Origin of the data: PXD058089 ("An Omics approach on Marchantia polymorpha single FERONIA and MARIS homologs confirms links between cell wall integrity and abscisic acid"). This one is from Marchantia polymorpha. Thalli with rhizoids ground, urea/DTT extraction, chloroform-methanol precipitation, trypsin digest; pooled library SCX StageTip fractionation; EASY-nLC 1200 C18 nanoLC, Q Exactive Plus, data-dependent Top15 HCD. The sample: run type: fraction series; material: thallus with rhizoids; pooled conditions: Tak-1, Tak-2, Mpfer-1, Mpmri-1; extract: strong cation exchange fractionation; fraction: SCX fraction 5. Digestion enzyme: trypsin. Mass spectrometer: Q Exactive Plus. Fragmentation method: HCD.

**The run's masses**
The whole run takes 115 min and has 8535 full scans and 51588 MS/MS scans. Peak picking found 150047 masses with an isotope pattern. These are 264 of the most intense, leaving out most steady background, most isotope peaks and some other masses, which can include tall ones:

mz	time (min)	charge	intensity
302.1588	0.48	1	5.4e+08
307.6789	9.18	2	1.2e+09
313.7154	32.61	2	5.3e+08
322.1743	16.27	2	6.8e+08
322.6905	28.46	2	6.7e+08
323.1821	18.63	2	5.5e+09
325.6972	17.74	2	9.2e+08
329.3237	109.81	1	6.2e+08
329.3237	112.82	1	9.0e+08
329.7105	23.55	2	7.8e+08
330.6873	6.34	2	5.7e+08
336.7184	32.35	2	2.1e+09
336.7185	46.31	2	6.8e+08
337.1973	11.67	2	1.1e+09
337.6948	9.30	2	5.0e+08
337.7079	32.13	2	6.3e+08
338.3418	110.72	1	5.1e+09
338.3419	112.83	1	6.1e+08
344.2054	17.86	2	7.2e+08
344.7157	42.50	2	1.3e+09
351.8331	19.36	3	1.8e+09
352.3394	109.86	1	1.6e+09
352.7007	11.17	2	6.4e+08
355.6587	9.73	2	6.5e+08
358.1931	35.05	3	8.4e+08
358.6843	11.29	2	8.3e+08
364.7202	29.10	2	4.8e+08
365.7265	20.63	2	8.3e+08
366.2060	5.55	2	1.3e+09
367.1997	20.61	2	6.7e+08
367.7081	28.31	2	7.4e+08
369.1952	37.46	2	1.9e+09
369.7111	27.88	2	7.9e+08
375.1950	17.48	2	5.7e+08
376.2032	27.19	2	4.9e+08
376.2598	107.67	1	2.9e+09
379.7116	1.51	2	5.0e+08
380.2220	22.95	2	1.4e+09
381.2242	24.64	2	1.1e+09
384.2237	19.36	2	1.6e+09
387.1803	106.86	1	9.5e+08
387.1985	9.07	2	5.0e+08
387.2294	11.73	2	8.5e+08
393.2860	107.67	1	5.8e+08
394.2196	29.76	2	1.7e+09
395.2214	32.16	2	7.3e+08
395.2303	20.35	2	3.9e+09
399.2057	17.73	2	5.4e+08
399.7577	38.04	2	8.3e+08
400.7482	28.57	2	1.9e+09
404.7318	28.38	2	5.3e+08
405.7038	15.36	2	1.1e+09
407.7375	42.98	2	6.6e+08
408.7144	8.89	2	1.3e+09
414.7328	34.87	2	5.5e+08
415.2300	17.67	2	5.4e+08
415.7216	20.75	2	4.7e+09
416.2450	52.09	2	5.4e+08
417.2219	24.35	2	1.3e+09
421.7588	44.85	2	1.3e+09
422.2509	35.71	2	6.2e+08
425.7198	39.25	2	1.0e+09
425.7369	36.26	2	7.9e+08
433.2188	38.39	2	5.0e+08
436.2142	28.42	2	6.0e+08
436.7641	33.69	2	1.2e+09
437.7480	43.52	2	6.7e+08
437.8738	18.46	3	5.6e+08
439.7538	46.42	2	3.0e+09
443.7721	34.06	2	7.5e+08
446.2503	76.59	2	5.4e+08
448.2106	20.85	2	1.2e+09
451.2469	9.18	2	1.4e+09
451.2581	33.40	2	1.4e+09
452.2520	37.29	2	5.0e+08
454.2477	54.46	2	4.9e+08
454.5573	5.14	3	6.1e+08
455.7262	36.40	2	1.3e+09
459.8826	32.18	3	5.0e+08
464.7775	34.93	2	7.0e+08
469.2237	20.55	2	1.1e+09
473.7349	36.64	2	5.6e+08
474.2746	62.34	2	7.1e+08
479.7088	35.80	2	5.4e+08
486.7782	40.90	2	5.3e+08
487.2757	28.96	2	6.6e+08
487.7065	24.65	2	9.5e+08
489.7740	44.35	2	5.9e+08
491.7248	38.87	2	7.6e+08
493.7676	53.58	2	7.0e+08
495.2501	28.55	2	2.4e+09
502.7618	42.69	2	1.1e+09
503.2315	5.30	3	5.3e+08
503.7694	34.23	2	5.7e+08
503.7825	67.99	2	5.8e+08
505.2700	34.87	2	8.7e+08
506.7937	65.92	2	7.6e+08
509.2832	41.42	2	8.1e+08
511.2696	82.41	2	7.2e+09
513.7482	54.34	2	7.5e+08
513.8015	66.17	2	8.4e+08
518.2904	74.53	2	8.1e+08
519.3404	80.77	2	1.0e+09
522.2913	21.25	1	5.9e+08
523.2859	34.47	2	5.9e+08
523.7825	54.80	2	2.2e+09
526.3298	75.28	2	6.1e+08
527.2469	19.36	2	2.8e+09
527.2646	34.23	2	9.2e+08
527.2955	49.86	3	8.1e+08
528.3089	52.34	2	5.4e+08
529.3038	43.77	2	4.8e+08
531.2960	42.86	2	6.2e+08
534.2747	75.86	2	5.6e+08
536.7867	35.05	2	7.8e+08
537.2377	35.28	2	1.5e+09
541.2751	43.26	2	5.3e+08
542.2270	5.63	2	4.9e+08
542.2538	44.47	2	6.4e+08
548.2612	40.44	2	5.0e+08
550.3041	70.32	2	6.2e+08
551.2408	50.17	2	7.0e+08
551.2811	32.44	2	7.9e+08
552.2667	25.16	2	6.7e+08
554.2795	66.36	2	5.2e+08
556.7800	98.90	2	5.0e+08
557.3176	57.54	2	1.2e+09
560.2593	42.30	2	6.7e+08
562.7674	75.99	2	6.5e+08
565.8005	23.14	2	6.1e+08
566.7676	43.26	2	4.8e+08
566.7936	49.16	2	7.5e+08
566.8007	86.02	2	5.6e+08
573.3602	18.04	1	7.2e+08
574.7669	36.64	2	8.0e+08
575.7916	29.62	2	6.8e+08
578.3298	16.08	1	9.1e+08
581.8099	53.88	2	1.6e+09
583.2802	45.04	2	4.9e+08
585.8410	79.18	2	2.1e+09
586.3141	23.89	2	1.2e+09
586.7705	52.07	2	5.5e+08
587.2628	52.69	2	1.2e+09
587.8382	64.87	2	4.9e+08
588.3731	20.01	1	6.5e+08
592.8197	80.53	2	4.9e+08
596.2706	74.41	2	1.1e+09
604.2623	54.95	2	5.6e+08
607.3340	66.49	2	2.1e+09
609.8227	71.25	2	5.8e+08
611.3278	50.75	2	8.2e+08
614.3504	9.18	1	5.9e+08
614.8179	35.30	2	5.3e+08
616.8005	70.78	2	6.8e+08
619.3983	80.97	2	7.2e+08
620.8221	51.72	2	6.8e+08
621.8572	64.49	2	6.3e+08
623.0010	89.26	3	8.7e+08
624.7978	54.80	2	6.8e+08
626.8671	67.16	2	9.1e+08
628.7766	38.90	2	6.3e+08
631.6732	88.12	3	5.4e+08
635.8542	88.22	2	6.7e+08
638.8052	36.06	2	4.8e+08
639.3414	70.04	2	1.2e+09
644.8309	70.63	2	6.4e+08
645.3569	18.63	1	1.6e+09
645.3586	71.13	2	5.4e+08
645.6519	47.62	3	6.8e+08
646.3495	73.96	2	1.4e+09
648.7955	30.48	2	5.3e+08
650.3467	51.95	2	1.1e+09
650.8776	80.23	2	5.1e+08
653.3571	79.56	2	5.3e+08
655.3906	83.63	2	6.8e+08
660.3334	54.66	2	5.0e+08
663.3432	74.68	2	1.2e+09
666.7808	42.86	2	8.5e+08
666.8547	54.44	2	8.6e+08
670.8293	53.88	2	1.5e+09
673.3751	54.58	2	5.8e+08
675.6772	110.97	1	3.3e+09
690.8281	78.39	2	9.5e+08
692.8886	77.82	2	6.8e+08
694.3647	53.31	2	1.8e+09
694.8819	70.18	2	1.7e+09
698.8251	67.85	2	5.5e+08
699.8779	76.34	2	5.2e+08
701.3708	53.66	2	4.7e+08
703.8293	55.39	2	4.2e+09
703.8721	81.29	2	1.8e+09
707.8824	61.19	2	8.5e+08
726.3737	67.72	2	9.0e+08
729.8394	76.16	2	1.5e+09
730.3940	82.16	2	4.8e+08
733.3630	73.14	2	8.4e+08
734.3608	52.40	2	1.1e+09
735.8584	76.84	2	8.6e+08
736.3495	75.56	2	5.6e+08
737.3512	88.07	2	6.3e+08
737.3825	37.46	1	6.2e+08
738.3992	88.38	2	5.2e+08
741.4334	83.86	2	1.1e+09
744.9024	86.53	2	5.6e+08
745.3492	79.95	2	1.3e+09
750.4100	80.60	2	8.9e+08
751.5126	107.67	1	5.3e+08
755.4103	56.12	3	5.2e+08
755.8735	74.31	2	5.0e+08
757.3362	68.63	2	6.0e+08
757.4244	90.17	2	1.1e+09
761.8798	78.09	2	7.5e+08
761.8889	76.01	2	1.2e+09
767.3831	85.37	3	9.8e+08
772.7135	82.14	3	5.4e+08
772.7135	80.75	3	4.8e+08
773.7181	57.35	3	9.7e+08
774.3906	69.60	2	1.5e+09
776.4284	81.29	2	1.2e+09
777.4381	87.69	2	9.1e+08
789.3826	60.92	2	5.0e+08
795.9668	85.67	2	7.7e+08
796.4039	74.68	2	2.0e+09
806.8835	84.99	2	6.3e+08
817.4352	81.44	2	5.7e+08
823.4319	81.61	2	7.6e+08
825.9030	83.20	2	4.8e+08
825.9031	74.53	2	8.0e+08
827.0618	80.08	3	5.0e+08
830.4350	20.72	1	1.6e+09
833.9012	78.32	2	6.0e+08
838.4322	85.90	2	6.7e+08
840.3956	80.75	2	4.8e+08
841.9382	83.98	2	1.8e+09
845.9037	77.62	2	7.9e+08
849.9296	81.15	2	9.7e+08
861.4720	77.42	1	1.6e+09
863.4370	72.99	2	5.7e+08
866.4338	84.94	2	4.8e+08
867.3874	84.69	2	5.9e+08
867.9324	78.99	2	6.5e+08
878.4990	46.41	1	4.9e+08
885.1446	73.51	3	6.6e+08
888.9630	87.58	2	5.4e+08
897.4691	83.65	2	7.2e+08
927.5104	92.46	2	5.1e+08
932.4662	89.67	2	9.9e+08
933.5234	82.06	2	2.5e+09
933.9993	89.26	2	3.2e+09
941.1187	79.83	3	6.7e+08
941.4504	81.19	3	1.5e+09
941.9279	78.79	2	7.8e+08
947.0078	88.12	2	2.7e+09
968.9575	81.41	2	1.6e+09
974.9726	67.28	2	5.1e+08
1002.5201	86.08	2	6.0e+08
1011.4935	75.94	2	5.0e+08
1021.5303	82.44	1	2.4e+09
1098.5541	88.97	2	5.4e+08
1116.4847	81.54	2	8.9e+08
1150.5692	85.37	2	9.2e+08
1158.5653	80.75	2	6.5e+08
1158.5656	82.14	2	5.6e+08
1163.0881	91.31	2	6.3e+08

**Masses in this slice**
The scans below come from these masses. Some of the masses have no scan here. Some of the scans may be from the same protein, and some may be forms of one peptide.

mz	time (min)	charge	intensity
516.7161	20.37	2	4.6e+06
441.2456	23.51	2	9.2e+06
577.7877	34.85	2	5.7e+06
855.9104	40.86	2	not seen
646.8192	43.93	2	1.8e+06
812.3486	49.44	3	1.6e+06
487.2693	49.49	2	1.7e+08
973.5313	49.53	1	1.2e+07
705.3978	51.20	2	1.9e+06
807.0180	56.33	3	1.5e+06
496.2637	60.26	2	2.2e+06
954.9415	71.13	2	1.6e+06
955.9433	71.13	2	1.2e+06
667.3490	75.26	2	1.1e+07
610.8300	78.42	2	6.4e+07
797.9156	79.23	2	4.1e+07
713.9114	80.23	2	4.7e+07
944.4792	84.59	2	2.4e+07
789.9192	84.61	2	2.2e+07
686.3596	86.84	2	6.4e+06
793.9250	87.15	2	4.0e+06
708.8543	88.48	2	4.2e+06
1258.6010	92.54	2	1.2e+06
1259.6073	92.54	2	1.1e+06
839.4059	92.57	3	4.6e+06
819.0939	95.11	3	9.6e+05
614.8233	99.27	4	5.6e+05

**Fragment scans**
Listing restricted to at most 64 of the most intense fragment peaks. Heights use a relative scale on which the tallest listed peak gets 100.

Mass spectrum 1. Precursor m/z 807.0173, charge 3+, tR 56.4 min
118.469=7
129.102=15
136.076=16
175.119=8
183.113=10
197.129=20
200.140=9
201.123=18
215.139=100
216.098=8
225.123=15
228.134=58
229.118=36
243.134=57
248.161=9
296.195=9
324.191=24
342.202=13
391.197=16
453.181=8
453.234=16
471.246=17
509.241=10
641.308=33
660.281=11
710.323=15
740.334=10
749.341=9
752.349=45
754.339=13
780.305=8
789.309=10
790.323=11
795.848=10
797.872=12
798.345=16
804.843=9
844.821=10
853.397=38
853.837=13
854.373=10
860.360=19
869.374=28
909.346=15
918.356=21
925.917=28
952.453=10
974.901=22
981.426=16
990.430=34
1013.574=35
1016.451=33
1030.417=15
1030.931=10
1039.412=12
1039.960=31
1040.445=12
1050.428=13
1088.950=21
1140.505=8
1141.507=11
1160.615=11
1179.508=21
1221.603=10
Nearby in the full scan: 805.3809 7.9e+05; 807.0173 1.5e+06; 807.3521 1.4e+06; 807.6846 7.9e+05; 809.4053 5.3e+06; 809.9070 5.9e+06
Call: EIVEIEEEEGPDGGKS[Phospho]PEHMK
Match probability: 0.98
From: Protein kinase domain-containing protein (AXG93_2121s1240, A0A176WBA4)
Assignments: y1-H2O 129.102; int(VE-CO) 201.123; a2 215.139; b2-H2O 225.123; int(VE) 229.118; b2 243.134; b3-H2O 324.191; b3 342.202; b4-H2O 453.234; b4 471.246; y5 641.308; y12(2+) 660.281; y6-H3PO4 710.323; y14-H3PO4(2+) 740.334; y14-H2O(2+) 780.305; y14(2+) 789.309; b15-NH3(2+) 797.872; y15-H3PO4(2+) 804.843; y15-H2O(2+) 844.821; y15(2+) 853.837; y16-H3PO4(2+) 869.374; y16-H2O(2+) 909.346; y16(2+) 918.356; y17-H3PO4(2+) 925.917; y9-H3PO4 952.453; y17(2+) 974.901; y18-H3PO4(2+) 990.430; y18-H2O(2+) 1030.417; y18-NH3(2+) 1030.931; y18(2+) 1039.412; y19-H3PO4(2+) 1039.960; y9 1050.428; y19(2+) 1088.950

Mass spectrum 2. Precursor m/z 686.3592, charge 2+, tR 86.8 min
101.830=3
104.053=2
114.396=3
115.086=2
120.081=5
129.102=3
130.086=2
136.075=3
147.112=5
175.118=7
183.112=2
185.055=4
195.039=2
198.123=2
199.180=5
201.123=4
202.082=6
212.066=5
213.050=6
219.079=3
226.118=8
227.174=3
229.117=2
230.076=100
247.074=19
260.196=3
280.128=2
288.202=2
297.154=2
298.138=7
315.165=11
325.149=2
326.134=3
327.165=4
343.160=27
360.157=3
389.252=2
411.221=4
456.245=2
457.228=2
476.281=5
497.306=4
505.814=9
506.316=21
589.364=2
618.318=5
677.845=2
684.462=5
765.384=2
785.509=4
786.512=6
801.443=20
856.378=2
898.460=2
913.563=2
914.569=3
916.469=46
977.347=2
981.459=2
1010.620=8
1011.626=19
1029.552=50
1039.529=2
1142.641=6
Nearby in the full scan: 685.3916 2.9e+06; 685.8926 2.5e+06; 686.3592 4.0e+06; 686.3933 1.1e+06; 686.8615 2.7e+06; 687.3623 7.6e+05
Call: DNILDDPLSTLR
Match probability: 0.99
From: VWFA domain-containing protein (MARPO_0110s0040, A0A2R6WCH5)
Assignments: y1 175.118; int(LS-H2O) 183.112; int(IL-CO) 199.180; int(LS) 201.123; a2 202.082; b2-H2O 212.066; b2-NH3 213.050; int(IL) 227.174; int(LD) 229.117; b2 230.076; y2 288.202; a3 315.165; b3-H2O 325.149; b3-NH3 326.134; b3 343.160; y3 389.252; b4 456.245; int(ILDD) 457.228; y4 476.281; y5 589.364; precursor-NH3(2+) 677.845; y7 801.443; y8-H2O 898.460; y8 916.469; y9 1029.552; y10 1142.641
Apparently also in the isolation window: MDIPQTPLTILK, charge 2, m/z 685.39; its peaks: y1 147.112; b2 247.074; y2 260.196; b3 360.157; y6 684.462; y7 785.509; y8 913.563; y9 1010.620

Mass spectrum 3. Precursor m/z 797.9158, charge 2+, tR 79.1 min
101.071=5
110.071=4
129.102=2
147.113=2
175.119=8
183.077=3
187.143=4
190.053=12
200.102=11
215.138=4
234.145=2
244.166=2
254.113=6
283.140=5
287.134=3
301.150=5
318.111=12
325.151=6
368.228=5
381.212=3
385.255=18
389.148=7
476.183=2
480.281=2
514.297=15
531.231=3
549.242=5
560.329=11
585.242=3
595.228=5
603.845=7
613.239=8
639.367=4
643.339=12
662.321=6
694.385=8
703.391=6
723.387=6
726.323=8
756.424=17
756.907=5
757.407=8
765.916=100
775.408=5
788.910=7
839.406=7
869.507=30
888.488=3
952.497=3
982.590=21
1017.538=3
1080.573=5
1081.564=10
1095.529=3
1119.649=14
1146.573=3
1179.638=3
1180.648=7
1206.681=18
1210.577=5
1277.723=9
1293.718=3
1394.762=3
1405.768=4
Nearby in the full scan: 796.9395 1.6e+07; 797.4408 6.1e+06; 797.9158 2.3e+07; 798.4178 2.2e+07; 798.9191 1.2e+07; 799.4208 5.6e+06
Call: [Acetyl]-M[Oxidation]QASHLLLEEPIR
Match probability: 0.99
From: Pyruvate kinase (Mp_7g03280, A0AAF6BVP1)
Assignments: immonium Q 101.071; immonium H 110.071; y1 175.119; b1 190.053; int(QA) 200.102; b2-CH4SO 254.113; int(QAS) 287.134; b2 318.111; b3-CH4SO 325.151; y3-NH3 368.228; y3 385.255; b3 389.148; b4 476.183; y4 514.297; b5-CH4SO 549.242; y9(2+) 560.329; a5 585.242; b5-H2O 595.228; y10(2+) 603.845; b5 613.239; y11(2+) 639.367; y5 643.339; b6-CH4SO 662.321; y12-H2O(2+) 694.385; y12(2+) 703.391; b6 726.323; y6 756.424; precursor-CH4SO(2+) 765.916; b7-CH4SO 775.408; precursor-H2O(2+) 788.910; b7 839.406; y7 869.507; b8-CH4SO 888.488; b8 952.497; y8 982.590; b9-CH4SO 1017.538; y9 1119.649; b10-CH4SO 1146.573; y10 1206.681; b10 1210.577; y11 1277.723; y12 1405.768

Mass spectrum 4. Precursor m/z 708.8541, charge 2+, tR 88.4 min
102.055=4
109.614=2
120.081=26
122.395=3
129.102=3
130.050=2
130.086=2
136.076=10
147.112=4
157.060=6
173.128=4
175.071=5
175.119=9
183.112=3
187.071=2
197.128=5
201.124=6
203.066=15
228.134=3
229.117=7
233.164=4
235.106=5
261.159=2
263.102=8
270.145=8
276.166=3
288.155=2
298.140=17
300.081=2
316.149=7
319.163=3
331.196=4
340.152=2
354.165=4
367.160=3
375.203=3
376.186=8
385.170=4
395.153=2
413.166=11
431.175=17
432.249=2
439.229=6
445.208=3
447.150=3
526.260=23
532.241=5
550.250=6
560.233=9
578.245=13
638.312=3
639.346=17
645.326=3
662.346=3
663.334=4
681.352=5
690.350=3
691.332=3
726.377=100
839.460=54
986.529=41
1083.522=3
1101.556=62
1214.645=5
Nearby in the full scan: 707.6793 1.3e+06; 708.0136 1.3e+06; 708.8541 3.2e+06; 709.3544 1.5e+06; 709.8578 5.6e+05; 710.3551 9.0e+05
Call: N[Deamidated]SIDFISLSYTR
Match probability: 0.99
From: Pyruvate kinase (Mp_7g03280, A0AAF6BVP1)
Assignments: immonium F 120.081; immonium Y 136.076; int(SI-CO) 173.128; a2 175.071; y1 175.119; int(SI-H2O) 183.112; int(SI) 201.124; b2 203.066; int(ID) 229.117; int(FI-CO) 233.164; int(DF-CO) 235.106; int(FI) 261.159; int(DF) 263.102; y2 276.166; a3 288.155; b3-H2O 298.140; b3 316.149; int(IDF) 376.186; b4-H2O 413.166; b4 431.175; y3 439.229; y4 526.260; a5 550.250; b5-H2O 560.233; b5 578.245; y5 639.346; a6 663.334; b6 691.332; y6 726.377; y7 839.460; y8 986.529; y9 1101.556; y10 1214.645

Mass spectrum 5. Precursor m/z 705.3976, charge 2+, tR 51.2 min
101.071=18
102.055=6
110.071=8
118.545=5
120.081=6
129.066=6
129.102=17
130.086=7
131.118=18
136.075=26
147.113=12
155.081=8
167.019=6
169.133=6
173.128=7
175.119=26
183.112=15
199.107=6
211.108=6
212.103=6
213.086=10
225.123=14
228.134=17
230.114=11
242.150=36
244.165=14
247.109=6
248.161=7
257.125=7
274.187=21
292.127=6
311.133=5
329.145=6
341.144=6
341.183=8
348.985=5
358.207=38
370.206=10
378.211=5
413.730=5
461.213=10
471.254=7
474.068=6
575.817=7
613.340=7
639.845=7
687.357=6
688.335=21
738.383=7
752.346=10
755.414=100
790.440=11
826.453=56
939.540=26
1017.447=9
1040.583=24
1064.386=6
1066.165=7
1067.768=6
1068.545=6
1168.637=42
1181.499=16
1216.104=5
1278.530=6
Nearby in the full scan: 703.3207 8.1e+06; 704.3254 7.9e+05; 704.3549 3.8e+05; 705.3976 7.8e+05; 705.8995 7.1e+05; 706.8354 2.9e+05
Call: IQQTLAPQLQNR
Match probability: 0.99
From: Uncharacterized protein (AXG93_2528s2200, A0A176WQG0)
Assignments: immonium Q 101.071; y1 175.119; int(QT-H2O) 212.103; b2-NH3 225.123; int(QT) 230.114; b2 242.150; int(QQ) 257.125; b3 370.206; y6(2+) 378.211; y7(2+) 413.730; b4 471.254; y10-H2O(2+) 575.817; y11-H2O(2+) 639.845; y6-NH3 738.383; y6 755.414; y7 826.453; y8 939.540; y9 1040.583; y10 1168.637

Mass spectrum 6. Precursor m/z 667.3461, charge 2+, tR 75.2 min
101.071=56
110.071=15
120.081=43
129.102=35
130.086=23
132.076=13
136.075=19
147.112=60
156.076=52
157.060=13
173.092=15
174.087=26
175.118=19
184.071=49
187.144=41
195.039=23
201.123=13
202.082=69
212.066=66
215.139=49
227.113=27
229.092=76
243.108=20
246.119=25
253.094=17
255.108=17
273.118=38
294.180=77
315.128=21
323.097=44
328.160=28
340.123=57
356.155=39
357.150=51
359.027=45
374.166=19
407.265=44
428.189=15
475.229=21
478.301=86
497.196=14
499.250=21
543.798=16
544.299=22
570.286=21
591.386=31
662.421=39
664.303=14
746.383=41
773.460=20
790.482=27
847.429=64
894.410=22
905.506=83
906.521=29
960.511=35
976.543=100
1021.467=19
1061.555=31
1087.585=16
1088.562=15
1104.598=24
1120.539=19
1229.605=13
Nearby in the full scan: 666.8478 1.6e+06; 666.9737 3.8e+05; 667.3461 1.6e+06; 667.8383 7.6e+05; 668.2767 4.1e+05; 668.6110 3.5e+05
Call: NSATLTGTLFTAH
Match probability: 0.90
From: Pyruvate kinase (Mp_7g03280, A0AAF6BVP1)
Assignments: immonium H 110.071; immonium F 120.081; y1 156.076; a2 174.087; b2-H2O 184.071; b2 202.082; y2 227.113; b3-H2O 255.108; b3 273.118; y3 328.160; b4-H2O 356.155; b4 374.166; y4 475.229; b6-H2O 570.286; y7 746.383; y8 847.429; y9 960.511; y10 1061.555
Apparently also in the isolation window: NNQADQAIALFK, charge 2, m/z 666.85; its peaks: y1 147.112; b2 229.092; y2 294.180; b3 357.150; y3 407.265; b4 428.189; y4 478.301; y5 591.386; y6 662.421; y7 790.482; y8 905.506; y9 976.543; y10 1104.598

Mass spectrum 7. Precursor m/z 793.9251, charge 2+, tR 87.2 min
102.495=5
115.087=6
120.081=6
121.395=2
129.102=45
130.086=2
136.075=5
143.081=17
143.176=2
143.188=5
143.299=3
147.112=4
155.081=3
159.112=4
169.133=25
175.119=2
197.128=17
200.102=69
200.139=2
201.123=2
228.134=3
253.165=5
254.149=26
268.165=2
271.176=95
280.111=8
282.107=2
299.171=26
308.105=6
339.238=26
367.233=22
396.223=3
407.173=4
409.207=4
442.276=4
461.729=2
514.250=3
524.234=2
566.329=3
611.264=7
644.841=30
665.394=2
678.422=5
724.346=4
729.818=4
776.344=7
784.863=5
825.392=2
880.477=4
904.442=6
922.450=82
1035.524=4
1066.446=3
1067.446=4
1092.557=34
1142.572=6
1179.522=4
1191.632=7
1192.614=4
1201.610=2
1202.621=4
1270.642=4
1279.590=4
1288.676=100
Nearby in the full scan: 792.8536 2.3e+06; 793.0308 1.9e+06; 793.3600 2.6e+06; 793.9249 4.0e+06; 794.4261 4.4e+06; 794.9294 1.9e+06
Call: AAGVPVGLPTLSDFDK
Match probability: 0.99
From: Pyruvate kinase (Mp_7g03280, A0AAF6BVP1)
Assignments: a2 115.087; immonium F 120.081; y1-H2O 129.102; y1-NH3 130.086; b2 143.081; y1 147.112; int(VP-CO) 169.133; int(VP) 197.128; b3 200.102; int(LS) 201.123; int(AGV) 228.134; int(GVP) 254.149; int(GLP) 268.165; a4 271.176; b4 299.171; int(PVGL) 367.233; b5 396.223; y3 409.207; y8(2+) 461.729; int(PTLSD) 514.250; y4 524.234; y5 611.264; y12(2+) 644.841; b8 665.394; y6 724.346; y7 825.392; y8-H2O 904.442; y8 922.450; y9 1035.524; y10 1092.557; y11 1191.632; y12 1288.676

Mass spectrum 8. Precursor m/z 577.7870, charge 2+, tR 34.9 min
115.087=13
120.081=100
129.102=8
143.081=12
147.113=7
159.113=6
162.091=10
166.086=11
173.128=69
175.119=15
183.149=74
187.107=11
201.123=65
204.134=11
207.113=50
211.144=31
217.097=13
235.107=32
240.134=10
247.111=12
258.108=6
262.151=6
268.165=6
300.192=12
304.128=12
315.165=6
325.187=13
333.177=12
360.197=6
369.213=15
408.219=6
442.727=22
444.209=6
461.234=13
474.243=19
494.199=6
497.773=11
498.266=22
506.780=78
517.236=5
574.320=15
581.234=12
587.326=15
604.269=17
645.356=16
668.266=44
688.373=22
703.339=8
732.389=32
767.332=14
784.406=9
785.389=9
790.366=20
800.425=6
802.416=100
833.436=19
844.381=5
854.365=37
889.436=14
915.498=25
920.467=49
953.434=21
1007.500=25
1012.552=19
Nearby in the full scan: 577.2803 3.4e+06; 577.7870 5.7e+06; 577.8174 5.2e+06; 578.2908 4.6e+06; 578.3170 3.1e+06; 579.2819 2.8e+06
Call: FSSTSALQEGK
Match probability: 0.99
From: Protein kinase domain-containing protein (AXG93_2121s1240, A0A176WBA4)
Assignments: immonium F 120.081; y1-H2O 129.102; y1 147.113; y2-NH3 187.107; y2 204.134; a2 207.113; b2-H2O 217.097; b2 235.107; b3-H2O 304.128; y3-H2O 315.165; y3 333.177; y8-H2O(2+) 408.219; y4-NH3 444.209; y4 461.234; y5 574.320; y6 645.356; y7 732.389; y8 833.436; y9 920.467; y10 1007.500
Apparently also in the isolation window: AAPINTLNGQR, charge 2, m/z 577.82; its peaks: b2 143.081; y1 175.119; b3 240.134; y3 360.197; y4 474.243; y5 587.326; y6 688.373; y7 802.416; y8 915.498; y9 1012.552

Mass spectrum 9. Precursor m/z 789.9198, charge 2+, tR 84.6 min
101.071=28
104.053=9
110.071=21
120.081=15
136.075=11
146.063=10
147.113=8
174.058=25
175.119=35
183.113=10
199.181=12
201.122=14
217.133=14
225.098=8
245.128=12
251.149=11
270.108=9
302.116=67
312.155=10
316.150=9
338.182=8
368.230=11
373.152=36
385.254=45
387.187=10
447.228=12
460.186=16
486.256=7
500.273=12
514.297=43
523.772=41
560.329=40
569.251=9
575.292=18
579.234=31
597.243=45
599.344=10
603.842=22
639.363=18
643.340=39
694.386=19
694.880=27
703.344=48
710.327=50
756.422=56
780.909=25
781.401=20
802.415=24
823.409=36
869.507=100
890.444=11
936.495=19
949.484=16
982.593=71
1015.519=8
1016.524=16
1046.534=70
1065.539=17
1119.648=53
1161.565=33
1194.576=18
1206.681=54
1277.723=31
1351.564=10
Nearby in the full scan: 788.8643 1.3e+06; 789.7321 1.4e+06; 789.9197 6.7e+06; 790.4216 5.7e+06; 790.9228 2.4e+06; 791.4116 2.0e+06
Relative to scan 3, this peptide measures about 15.99 Da lighter. The peaks in common include scan 3's y7, y8, y9, y9(2+), y10, y10(2+), y11 and y11(2+). Shifted by that mass: that scan's b1 to 174.058, b2 to 302.116, b3 to 373.152, b4 to 460.186, b5 to 597.243.
Call: [Acetyl]-MQASHLLLEEPIR
Match probability: 0.99
From: Pyruvate kinase (Mp_7g03280, A0AAF6BVP1)
Assignments: immonium Q 101.071; immonium M 104.053; immonium H 110.071; a1 146.063; b1 174.058; y1 175.119; int(SH) 225.098; int(HL) 251.149; b2 302.116; int(SHL) 338.182; y3-NH3 368.230; b3 373.152; y3 385.254; b4 460.186; y4 514.297; y9(2+) 560.329; a5 569.251; b5-H2O 579.234; b5 597.243; y10(2+) 603.842; y11(2+) 639.363; y5 643.340; y12-H2O(2+) 694.386; y12-NH3(2+) 694.880; b6 710.327; y6 756.422; precursor-H2O(2+) 780.909; precursor-NH3(2+) 781.401; b7 823.409; y7 869.507; b8 936.495; y8 982.593; b9 1065.539; y9 1119.648; b10 1194.576; y10 1206.681; y11 1277.723

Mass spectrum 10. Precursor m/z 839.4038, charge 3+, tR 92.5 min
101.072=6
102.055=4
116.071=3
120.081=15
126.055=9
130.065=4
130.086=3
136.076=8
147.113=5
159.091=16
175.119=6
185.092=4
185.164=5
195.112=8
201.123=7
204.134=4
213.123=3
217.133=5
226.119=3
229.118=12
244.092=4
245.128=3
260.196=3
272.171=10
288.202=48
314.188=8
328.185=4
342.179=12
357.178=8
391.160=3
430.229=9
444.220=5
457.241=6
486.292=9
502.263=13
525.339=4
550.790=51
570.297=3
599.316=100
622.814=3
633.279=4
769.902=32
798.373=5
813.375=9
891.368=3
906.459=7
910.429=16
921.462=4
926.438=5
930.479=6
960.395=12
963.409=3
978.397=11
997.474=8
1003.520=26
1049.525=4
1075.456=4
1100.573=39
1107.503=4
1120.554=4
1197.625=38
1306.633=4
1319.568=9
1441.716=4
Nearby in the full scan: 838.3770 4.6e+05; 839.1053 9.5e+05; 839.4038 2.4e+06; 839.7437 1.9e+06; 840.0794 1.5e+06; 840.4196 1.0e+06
Call: LDQFEEESPPFPPPFQVEDLR
Match probability: 0.99
From: Protein kinase domain-containing protein (AXG93_2121s1240, A0A176WBA4)
Assignments: immonium Q 101.072; immonium E 102.055; immonium F 120.081; y1 175.119; int(SP) 185.092; int(PP) 195.112; a2 201.123; int(PF-CO) 217.133; b2 229.118; int(DQ) 244.092; int(PF) 245.128; y2 288.202; int(PPF) 342.179; b3 357.178; int(DQF) 391.160; y8(2+) 502.263; y9(2+) 550.790; y10(2+) 599.316; y13(2+) 769.902; b7 891.368; y7 906.459; b8-H2O 960.395; b8 978.397; y8 1003.520; b9 1075.456; y9 1100.573; y10 1197.625; b11 1319.568

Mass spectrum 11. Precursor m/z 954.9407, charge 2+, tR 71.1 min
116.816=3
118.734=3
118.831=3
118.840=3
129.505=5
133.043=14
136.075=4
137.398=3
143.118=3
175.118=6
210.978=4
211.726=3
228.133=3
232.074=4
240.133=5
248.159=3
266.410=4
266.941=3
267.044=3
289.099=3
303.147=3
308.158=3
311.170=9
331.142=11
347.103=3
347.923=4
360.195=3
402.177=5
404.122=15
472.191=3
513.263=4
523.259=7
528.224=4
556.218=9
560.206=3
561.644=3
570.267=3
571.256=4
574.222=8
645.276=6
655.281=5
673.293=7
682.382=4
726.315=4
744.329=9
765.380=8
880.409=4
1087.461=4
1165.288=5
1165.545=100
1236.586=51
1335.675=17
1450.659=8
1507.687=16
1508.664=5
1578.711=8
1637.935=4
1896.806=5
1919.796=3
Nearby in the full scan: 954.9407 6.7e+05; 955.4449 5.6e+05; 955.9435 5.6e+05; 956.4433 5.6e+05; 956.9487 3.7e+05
Call: GLC[Carbamidomethyl]AGDVAPSTDLEYNAR
Match probability: 0.99
From: VWFA domain-containing protein (MARPO_0110s0040, A0A2R6WCH5)
Assignments: immonium C(cam) 133.043; immonium Y 136.075; a2 143.118; y1 175.118; int(C[Carbamidomethyl]A) 232.074; a3 303.147; b3 331.142; y3 360.195; b4 402.177; int(C[Carbamidomethyl]AGD) 404.122; y4 523.259; b6-H2O 556.218; b6 574.222; b7-H2O 655.281; b7 673.293; b8-H2O 726.315; b8 744.329; y6 765.380; y7 880.409; y10 1165.545; y11 1236.586; y12 1335.675; y13 1450.659; y14 1507.687; y15 1578.711

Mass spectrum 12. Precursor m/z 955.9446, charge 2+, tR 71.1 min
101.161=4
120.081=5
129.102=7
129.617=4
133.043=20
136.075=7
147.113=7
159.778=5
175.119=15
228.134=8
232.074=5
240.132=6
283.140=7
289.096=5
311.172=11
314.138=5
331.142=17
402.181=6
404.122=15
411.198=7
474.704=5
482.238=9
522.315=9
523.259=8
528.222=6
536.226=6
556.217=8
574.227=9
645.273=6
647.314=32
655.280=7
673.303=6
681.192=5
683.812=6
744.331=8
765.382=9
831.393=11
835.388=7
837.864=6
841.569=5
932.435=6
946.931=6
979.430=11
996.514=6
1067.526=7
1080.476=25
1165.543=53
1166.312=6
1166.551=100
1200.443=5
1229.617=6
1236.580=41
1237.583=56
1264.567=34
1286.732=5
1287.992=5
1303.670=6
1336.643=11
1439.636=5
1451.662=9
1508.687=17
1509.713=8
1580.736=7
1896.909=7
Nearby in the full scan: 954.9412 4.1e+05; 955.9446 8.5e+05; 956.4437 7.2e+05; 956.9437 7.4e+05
Call: GLC[Carbamidomethyl]AGDVAPSTDLEYNAR picked at isotope +2
Match probability: 0.90
From: VWFA domain-containing protein (MARPO_0110s0040, A0A2R6WCH5)
Assignments: immonium C(cam) 133.043; immonium Y 136.075; y1 175.119; int(C[Carbamidomethyl]AG) 289.096; b3 331.142; b4 402.181; int(C[Carbamidomethyl]AGD) 404.122; y4 523.259; b6-H2O 556.217; b6 574.227; b7-H2O 655.280; b8 744.331; y6 765.382; y10 1165.543; y10 13C 1166.551; y11 1236.580; y11 13C 1237.583

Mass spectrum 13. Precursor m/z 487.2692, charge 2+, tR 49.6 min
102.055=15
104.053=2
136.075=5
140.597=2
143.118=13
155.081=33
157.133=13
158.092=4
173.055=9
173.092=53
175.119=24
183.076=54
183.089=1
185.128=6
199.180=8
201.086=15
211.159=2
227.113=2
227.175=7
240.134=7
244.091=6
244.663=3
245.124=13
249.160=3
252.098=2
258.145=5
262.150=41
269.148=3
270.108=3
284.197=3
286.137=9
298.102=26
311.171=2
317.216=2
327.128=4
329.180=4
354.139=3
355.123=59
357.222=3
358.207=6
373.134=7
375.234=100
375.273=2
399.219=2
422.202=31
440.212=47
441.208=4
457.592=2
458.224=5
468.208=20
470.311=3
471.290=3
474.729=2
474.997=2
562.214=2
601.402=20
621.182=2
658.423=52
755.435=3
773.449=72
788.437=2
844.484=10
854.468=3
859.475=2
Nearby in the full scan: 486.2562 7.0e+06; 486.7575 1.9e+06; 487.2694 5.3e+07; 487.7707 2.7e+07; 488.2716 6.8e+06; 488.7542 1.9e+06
Call: EADGIILSR
Match probability: 0.99
From: Pyruvate kinase (Mp_7g03280, A0AAF6BVP1)
Assignments: a1 102.055; y1-NH3 158.092; int(DG) 173.055; a2 173.092; y1 175.119; b2-H2O 183.076; int(II-CO) 199.180; b2 201.086; int(II) 227.175; int(ADG) 244.091; y4(2+) 244.663; y2-NH3 245.124; y2 262.150; int(GII) 284.197; int(DGI) 286.137; b3-H2O 298.102; b4-H2O 355.123; y3-H2O 357.222; y3-NH3 358.207; b4 373.134; y3 375.234; b5-H2O 468.208; y4-H2O 470.311; y4-NH3 471.290; y5 601.402; y6 658.423; y7-H2O 755.435; y7 773.449; y8 844.484

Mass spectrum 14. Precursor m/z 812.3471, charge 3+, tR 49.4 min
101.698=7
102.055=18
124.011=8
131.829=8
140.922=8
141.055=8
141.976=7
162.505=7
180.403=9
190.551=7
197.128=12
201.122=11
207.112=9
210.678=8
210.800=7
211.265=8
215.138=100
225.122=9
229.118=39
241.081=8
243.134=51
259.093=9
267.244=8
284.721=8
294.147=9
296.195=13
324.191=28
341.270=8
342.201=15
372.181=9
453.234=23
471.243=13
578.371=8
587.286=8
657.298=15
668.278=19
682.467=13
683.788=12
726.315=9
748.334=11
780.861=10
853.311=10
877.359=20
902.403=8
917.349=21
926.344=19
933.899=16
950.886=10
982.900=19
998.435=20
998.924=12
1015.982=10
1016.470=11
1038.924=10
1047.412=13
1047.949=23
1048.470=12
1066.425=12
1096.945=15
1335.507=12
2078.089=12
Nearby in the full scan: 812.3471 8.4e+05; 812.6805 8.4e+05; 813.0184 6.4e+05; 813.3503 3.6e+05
Against scan 1, the neutral mass is about 15.99 Da heavier. Recurring here: scan 1's b2, b3 and b4. Shifted by that mass, divided by the ion's charge: scan 1's y5 to 657.298, y9 to 1066.425, y12(2+) to 668.278, y16(2+) to 926.344, y17(2+) to 982.900.
Call: EIVEIEEEEGPDGGKS[Phospho]PEHM[Oxidation]K
Match probability: 0.98
From: Protein kinase domain-containing protein (AXG93_2121s1240, A0A176WBA4)
Assignments: a1 102.055; int(VE-CO) 201.122; a2 215.138; b2-H2O 225.122; int(VE) 229.118; int(EE-H2O) 241.081; b2 243.134; int(EE) 259.093; y2 294.147; b3-H2O 324.191; b3 342.201; b4-H2O 453.234; b4 471.243; y5 657.298; y12(2+) 668.278; y6-H3PO4 726.315; y14-H3PO4(2+) 748.334; y15-NH3(2+) 853.311; y16-H3PO4(2+) 877.359; y16-H2O(2+) 917.349; y16(2+) 926.344; y17-H3PO4(2+) 933.899; y17(2+) 982.900; y18-H3PO4(2+) 998.435; y18-NH3(2+) 1038.924; y18(2+) 1047.412; y19-H3PO4(2+) 1047.949; y9 1066.425; y19(2+) 1096.945

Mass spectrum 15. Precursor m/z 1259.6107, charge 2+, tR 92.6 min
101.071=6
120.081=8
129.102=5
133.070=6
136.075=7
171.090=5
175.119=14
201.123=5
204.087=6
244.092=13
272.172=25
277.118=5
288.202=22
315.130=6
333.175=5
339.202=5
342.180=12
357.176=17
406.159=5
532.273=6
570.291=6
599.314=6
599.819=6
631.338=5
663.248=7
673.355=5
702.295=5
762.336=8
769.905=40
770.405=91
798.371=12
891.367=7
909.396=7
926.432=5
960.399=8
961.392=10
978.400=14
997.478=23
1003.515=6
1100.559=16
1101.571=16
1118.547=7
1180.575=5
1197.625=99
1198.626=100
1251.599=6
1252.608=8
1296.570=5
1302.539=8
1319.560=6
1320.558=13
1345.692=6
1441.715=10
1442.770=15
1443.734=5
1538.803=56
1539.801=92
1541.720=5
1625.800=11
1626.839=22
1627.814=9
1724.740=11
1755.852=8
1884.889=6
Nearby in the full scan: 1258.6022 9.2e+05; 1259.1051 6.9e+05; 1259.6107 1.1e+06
Call: LDQFEEESPPFPPPFQVEDLR picked at isotope +2
Match probability: 0.99
From: Protein kinase domain-containing protein (AXG93_2121s1240, A0A176WBA4)
Assignments: immonium Q 101.071; immonium F 120.081; y1 175.119; a2 201.123; y2 288.202; int(PPF) 342.180; b3 357.176; int(FEE) 406.159; y4 532.273; y10(2+) 599.314; y10(2+) 13C 599.819; y5 631.338; b6 762.336; y13(2+) 769.905; y13(2+) 13C 770.405; b7 891.367; b8-H2O 960.399; b8-NH3 961.392; b8 978.400; y8 1003.515; y9 1100.559; y9 13C 1101.571; y10 1197.625; y10 13C 1198.626; b11-NH3 1302.539; b11 1319.560; b11 13C 1320.558; y13 1538.803; y13 13C 1539.801; y14 1625.800

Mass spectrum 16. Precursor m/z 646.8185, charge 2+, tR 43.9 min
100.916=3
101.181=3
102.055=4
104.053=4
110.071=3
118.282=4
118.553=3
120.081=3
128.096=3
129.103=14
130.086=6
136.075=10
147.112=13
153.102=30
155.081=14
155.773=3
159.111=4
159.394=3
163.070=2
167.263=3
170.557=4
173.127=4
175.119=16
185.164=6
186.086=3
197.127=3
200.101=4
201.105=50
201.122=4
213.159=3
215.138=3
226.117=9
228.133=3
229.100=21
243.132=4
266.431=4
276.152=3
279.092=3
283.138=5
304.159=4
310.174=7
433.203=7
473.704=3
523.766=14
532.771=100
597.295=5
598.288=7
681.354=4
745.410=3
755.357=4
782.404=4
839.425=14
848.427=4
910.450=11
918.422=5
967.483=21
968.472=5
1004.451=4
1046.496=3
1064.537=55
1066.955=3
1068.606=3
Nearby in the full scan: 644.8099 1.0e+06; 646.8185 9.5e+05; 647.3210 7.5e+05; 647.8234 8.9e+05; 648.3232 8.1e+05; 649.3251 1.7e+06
Call: PMPGAGTGGVSAYK
Match probability: 0.99
From: DM2 domain-containing protein (Mp_4g15340, A0AAF6BA61)
Assignments: immonium M 104.053; y1-H2O 129.103; y1-NH3 130.086; immonium Y 136.075; y1 147.112; int(PG) 155.081; int(GAG) 186.086; a2 201.105; int(PGA) 226.117; b2 229.100; int(PGAG) 283.138; y2 310.174; y12-H2O(2+) 523.766; y12(2+) 532.771; y13(2+) 598.288; y7 681.354; y8 782.404; y9 839.425; y10 910.450; y11 967.483; y12 1064.537

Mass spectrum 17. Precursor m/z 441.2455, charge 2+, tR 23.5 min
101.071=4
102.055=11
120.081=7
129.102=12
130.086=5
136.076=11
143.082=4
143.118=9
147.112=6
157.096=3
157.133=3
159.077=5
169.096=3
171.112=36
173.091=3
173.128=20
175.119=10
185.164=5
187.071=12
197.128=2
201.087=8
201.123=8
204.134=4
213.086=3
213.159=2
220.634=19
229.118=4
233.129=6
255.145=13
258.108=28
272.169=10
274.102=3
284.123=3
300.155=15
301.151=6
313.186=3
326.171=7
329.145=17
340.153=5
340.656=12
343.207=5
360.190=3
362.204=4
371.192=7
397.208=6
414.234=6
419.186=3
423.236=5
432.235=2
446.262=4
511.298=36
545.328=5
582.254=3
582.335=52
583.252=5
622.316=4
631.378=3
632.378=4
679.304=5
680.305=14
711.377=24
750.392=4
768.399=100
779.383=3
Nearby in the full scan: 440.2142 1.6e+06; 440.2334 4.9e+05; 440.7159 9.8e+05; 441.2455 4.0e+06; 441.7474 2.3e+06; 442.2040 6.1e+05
Call: IGEAAPAPR
Match probability: 0.99
From: DM2 domain-containing protein (Mp_4g15340, A0AAF6BA61)
Assignments: immonium E 102.055; int(AA) 143.082; a2 143.118; int(GE-CO) 159.077; int(AP) 169.096; b2 171.112; int(EA-CO) 173.091; y1 175.119; int(GE) 187.071; int(EA) 201.087; y4(2+) 220.634; y2-NH3 255.145; int(GEA) 258.108; y2 272.169; b3 300.155; int(GEAA) 329.145; y3 343.207; b4 371.192; y4-NH3 423.236; precursor-H2O(2+) 432.235; y5 511.298; y6 582.335; y7 711.377; y8-H2O 750.392; y8 768.399

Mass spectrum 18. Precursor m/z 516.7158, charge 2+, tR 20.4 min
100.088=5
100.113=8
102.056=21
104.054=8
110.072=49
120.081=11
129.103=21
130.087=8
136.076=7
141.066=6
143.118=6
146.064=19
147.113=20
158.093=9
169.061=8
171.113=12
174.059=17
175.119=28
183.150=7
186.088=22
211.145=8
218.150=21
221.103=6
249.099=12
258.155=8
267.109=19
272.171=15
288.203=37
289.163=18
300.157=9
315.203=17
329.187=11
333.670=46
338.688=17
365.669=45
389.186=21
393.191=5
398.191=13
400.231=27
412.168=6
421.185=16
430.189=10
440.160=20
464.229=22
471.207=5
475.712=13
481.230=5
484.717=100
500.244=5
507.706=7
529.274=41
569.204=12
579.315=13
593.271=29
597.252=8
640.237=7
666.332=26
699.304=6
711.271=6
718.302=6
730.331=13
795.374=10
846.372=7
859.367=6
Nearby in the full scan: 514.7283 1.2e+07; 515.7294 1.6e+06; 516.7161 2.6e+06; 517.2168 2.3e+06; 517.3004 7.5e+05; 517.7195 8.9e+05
Call: [Acetyl]-MEHEAAM[Oxidation]R
Match probability: 0.99
From: Aminotransferase class V domain-containing protein (AXG93_1660s1180, A0A176VR70)
Assignments: immonium E 102.056; immonium M 104.054; immonium H 110.072; a1 146.064; y1-NH3 158.093; b1 174.059; y1 175.119; y2-CH4SO 258.155; y6-CH4SO(2+) 333.670; y6(2+) 365.669; y3 393.191; y7-CH4SO(2+) 398.191; y4-CH4SO 400.231; a3 412.168; y7-H2O(2+) 421.185; y7(2+) 430.189; b3 440.160; y4 464.229; precursor-CH4SO(2+) 484.717; precursor-H2O(2+) 507.706; y5-CH4SO 529.274; b4 569.204; y5 593.271; b5 640.237; y6-CH4SO 666.332; b6 711.271; y6 730.331; y7-CH4SO 795.374; y7 859.367

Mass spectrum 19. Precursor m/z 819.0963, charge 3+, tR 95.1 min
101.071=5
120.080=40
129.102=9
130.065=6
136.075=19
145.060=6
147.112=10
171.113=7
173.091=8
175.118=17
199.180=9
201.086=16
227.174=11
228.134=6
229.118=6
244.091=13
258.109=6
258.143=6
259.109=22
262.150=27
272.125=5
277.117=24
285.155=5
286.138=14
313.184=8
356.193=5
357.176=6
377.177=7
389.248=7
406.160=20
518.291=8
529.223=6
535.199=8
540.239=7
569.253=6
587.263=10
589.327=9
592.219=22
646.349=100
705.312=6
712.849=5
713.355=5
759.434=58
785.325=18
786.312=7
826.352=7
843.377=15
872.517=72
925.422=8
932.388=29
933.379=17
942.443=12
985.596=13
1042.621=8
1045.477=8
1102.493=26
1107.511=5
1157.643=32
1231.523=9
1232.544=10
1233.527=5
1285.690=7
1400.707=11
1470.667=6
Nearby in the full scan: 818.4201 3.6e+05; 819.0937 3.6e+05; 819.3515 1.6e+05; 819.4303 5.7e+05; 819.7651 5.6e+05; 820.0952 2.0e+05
Call: AEATDVANAVLDGADGILLGAETLR
Match probability: 0.99
From: Pyruvate kinase (Mp_7g03280, A0AAF6BVP1)
Assignments: int(VA) 171.113; a2 173.091; y1 175.118; int(IL-CO) 199.180; b2 201.086; int(IL) 227.174; int(LD) 229.118; int(DGA) 244.091; int(GAE) 258.109; b3 272.125; int(VAN) 285.155; int(DVA) 286.138; int(VANA) 356.193; int(LDGA) 357.176; y3 389.248; y4 518.291; b6-H2O 569.253; b6 587.263; y5 589.327; y6 646.349; y7 759.434; b9-NH3 826.352; b9 843.377; y8 872.517; b10-NH3 925.422; b10 942.443; y9 985.596; y10 1042.621; y11 1157.643; y13 1285.690; b16 1470.667

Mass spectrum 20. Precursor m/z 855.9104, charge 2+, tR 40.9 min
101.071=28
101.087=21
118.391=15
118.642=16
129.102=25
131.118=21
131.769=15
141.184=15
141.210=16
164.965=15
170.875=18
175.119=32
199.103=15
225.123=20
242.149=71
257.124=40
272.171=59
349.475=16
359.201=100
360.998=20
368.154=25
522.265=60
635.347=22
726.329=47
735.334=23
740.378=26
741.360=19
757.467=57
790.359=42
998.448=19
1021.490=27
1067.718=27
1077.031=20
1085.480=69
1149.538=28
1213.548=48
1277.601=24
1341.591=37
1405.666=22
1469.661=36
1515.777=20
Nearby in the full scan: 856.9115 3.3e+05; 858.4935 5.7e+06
Call: LQQQQSSEM[Oxidation]IYSPR
Match probability: 0.99
From: Aminotransferase class V domain-containing protein (AXG93_1660s1180, A0A176VR70)
Assignments: immonium Q 101.071; y1 175.119; b2-NH3 225.123; b2 242.149; int(QQ) 257.124; y2 272.171; y3 359.201; y4 522.265; y5 635.347; y12-H2O(2+) 726.329; y12(2+) 735.334; y13-H2O(2+) 790.359; y8 998.448; y9-CH4SO 1021.490; y9 1085.480; y10 1213.548; y11-CH4SO 1277.601; y11 1341.591; y12-CH4SO 1405.666; y12 1469.661

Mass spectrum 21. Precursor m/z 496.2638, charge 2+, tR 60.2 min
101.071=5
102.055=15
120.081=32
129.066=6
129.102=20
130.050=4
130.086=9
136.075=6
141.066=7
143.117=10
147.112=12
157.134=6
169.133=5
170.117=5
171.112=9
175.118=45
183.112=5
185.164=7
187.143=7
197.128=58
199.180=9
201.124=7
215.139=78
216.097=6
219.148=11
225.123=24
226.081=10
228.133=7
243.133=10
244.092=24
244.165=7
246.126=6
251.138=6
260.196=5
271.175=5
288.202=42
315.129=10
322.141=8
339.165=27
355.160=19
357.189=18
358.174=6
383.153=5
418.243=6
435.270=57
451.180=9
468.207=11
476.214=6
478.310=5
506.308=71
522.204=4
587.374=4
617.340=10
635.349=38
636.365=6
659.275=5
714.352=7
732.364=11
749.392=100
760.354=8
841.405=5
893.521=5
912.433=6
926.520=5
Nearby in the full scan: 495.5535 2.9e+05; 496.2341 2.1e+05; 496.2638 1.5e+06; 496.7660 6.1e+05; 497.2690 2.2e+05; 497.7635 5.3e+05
Call: ELNEAFLR
Match probability: 0.99
From: Aminotransferase class V domain-containing protein (AXG93_1660s1180, A0A176VR70)
Assignments: a1 102.055; immonium F 120.081; y1 175.118; a2 215.139; int(NE-CO) 216.097; b2-H2O 225.123; int(NE-H2O) 226.081; int(LN) 228.133; b2 243.133; int(NE) 244.092; y2-NH3 271.175; y2 288.202; int(NEA) 315.129; b3-H2O 339.165; y3-NH3 418.243; y3 435.270; b4-H2O 468.207; y4 506.308; y5-H2O 617.340; y5 635.349; y6-NH3 732.364; y6 749.392

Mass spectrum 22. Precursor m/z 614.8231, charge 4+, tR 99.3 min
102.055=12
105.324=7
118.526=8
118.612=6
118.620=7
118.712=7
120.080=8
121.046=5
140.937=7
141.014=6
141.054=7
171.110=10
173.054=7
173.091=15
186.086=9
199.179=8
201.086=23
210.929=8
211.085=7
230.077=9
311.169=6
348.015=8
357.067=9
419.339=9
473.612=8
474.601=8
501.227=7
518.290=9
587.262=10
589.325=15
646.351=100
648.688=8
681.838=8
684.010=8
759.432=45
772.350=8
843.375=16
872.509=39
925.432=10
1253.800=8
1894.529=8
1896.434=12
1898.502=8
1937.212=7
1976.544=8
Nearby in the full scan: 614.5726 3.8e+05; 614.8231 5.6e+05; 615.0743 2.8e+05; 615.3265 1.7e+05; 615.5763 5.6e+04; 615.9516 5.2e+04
Call: AEATDVANAVLDGADGILLGAETLR picked at isotope +1
Match probability: 0.90
From: Pyruvate kinase (Mp_7g03280, A0AAF6BVP1)
Assignments: immonium E 102.055; int(VA) 171.110; int(DG) 173.054; a2 173.091; int(AN) 186.086; b2 201.086; y4 518.290; b6 587.262; y5 589.325; y6 646.351; y7 759.432; b8 772.350; b9 843.375; y8 872.509; b10-NH3 925.432

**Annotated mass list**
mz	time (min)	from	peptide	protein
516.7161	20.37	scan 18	[Acetyl]-MEHEAAM[Oxidation]R	Aminotransferase class V domain-containing protein (A0A176VR70)
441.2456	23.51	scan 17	IGEAAPAPR	DM2 domain-containing protein (A0AAF6BA61)
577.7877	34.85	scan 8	FSSTSALQEGK	Protein kinase domain-containing protein (A0A176WBA4)
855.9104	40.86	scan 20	LQQQQSSEM[Oxidation]IYSPR	Aminotransferase class V domain-containing protein (A0A176VR70)
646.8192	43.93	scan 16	PMPGAGTGGVSAYK	DM2 domain-containing protein (A0AAF6BA61)
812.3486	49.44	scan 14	EIVEIEEEEGPDGGKS[Phospho]PEHM[Oxidation]K	Protein kinase domain-containing protein (A0A176WBA4)
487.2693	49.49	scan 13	EADGIILSR	Pyruvate kinase (A0AAF6BVP1)
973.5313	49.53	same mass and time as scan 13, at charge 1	EADGIILSR	Pyruvate kinase (A0AAF6BVP1)
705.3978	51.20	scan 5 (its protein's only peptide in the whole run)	IQQTLAPQLQNR	Uncharacterized protein (A0A176WQG0) (rests on one peptide)
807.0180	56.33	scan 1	EIVEIEEEEGPDGGKS[Phospho]PEHMK	Protein kinase domain-containing protein (A0A176WBA4)
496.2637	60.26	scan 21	ELNEAFLR	Aminotransferase class V domain-containing protein (A0A176VR70)
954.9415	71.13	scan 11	GLC[Carbamidomethyl]AGDVAPSTDLEYNAR	VWFA domain-containing protein (A0A2R6WCH5)
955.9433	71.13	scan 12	GLC[Carbamidomethyl]AGDVAPSTDLEYNAR picked at isotope +2	VWFA domain-containing protein (A0A2R6WCH5)
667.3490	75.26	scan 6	NSATLTGTLFTAH	Pyruvate kinase (A0AAF6BVP1)
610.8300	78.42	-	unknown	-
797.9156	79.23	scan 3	[Acetyl]-M[Oxidation]QASHLLLEEPIR	Pyruvate kinase (A0AAF6BVP1)
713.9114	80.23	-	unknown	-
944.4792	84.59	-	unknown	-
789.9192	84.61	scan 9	[Acetyl]-MQASHLLLEEPIR	Pyruvate kinase (A0AAF6BVP1)
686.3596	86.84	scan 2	DNILDDPLSTLR	VWFA domain-containing protein (A0A2R6WCH5)
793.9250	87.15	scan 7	AAGVPVGLPTLSDFDK	Pyruvate kinase (A0AAF6BVP1)
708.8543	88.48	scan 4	N[Deamidated]SIDFISLSYTR	Pyruvate kinase (A0AAF6BVP1)
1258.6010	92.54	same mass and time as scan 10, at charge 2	LDQFEEESPPFPPPFQVEDLR	Protein kinase domain-containing protein (A0A176WBA4)
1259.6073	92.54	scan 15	LDQFEEESPPFPPPFQVEDLR picked at isotope +2	Protein kinase domain-containing protein (A0A176WBA4)
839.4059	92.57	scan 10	LDQFEEESPPFPPPFQVEDLR	Protein kinase domain-containing protein (A0A176WBA4)
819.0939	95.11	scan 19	AEATDVANAVLDGADGILLGAETLR	Pyruvate kinase (A0AAF6BVP1)
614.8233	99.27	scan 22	AEATDVANAVLDGADGILLGAETLR picked at isotope +1	Pyruvate kinase (A0AAF6BVP1)

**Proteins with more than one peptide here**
- Scans 1, 8, 10, 14 and 15: 3 peptides of Protein kinase domain-containing protein (AXG93_2121s1240, A0A176WBA4). These scans cover residues 220-240, 535-555 and 764-774 of its 892 residues.
- Scans 2, 11 and 12: 2 peptides of VWFA domain-containing protein (MARPO_0110s0040, A0A2R6WCH5). These scans cover residues 222-233 and 338-355 of its 527 residues.
- Scans 3, 4, 6, 7, 9, 13, 19 and 22: 6 peptides of Pyruvate kinase (Mp_7g03280, A0AAF6BVP1). These scans cover residues 1-13, 230-258, 268-279, 321-329 and 377-401 of its 577 residues.
- Scans 16 and 17: 2 peptides of DM2 domain-containing protein (Mp_4g15340, A0AAF6BA61). These scans cover residues 98-120 of its 520 residues.
- Scans 18, 20 and 21: 3 peptides of Aminotransferase class V domain-containing protein (AXG93_1660s1180, A0A176VR70). These scans cover residues 1-8, 33-46 and 63-70 of its 525 residues.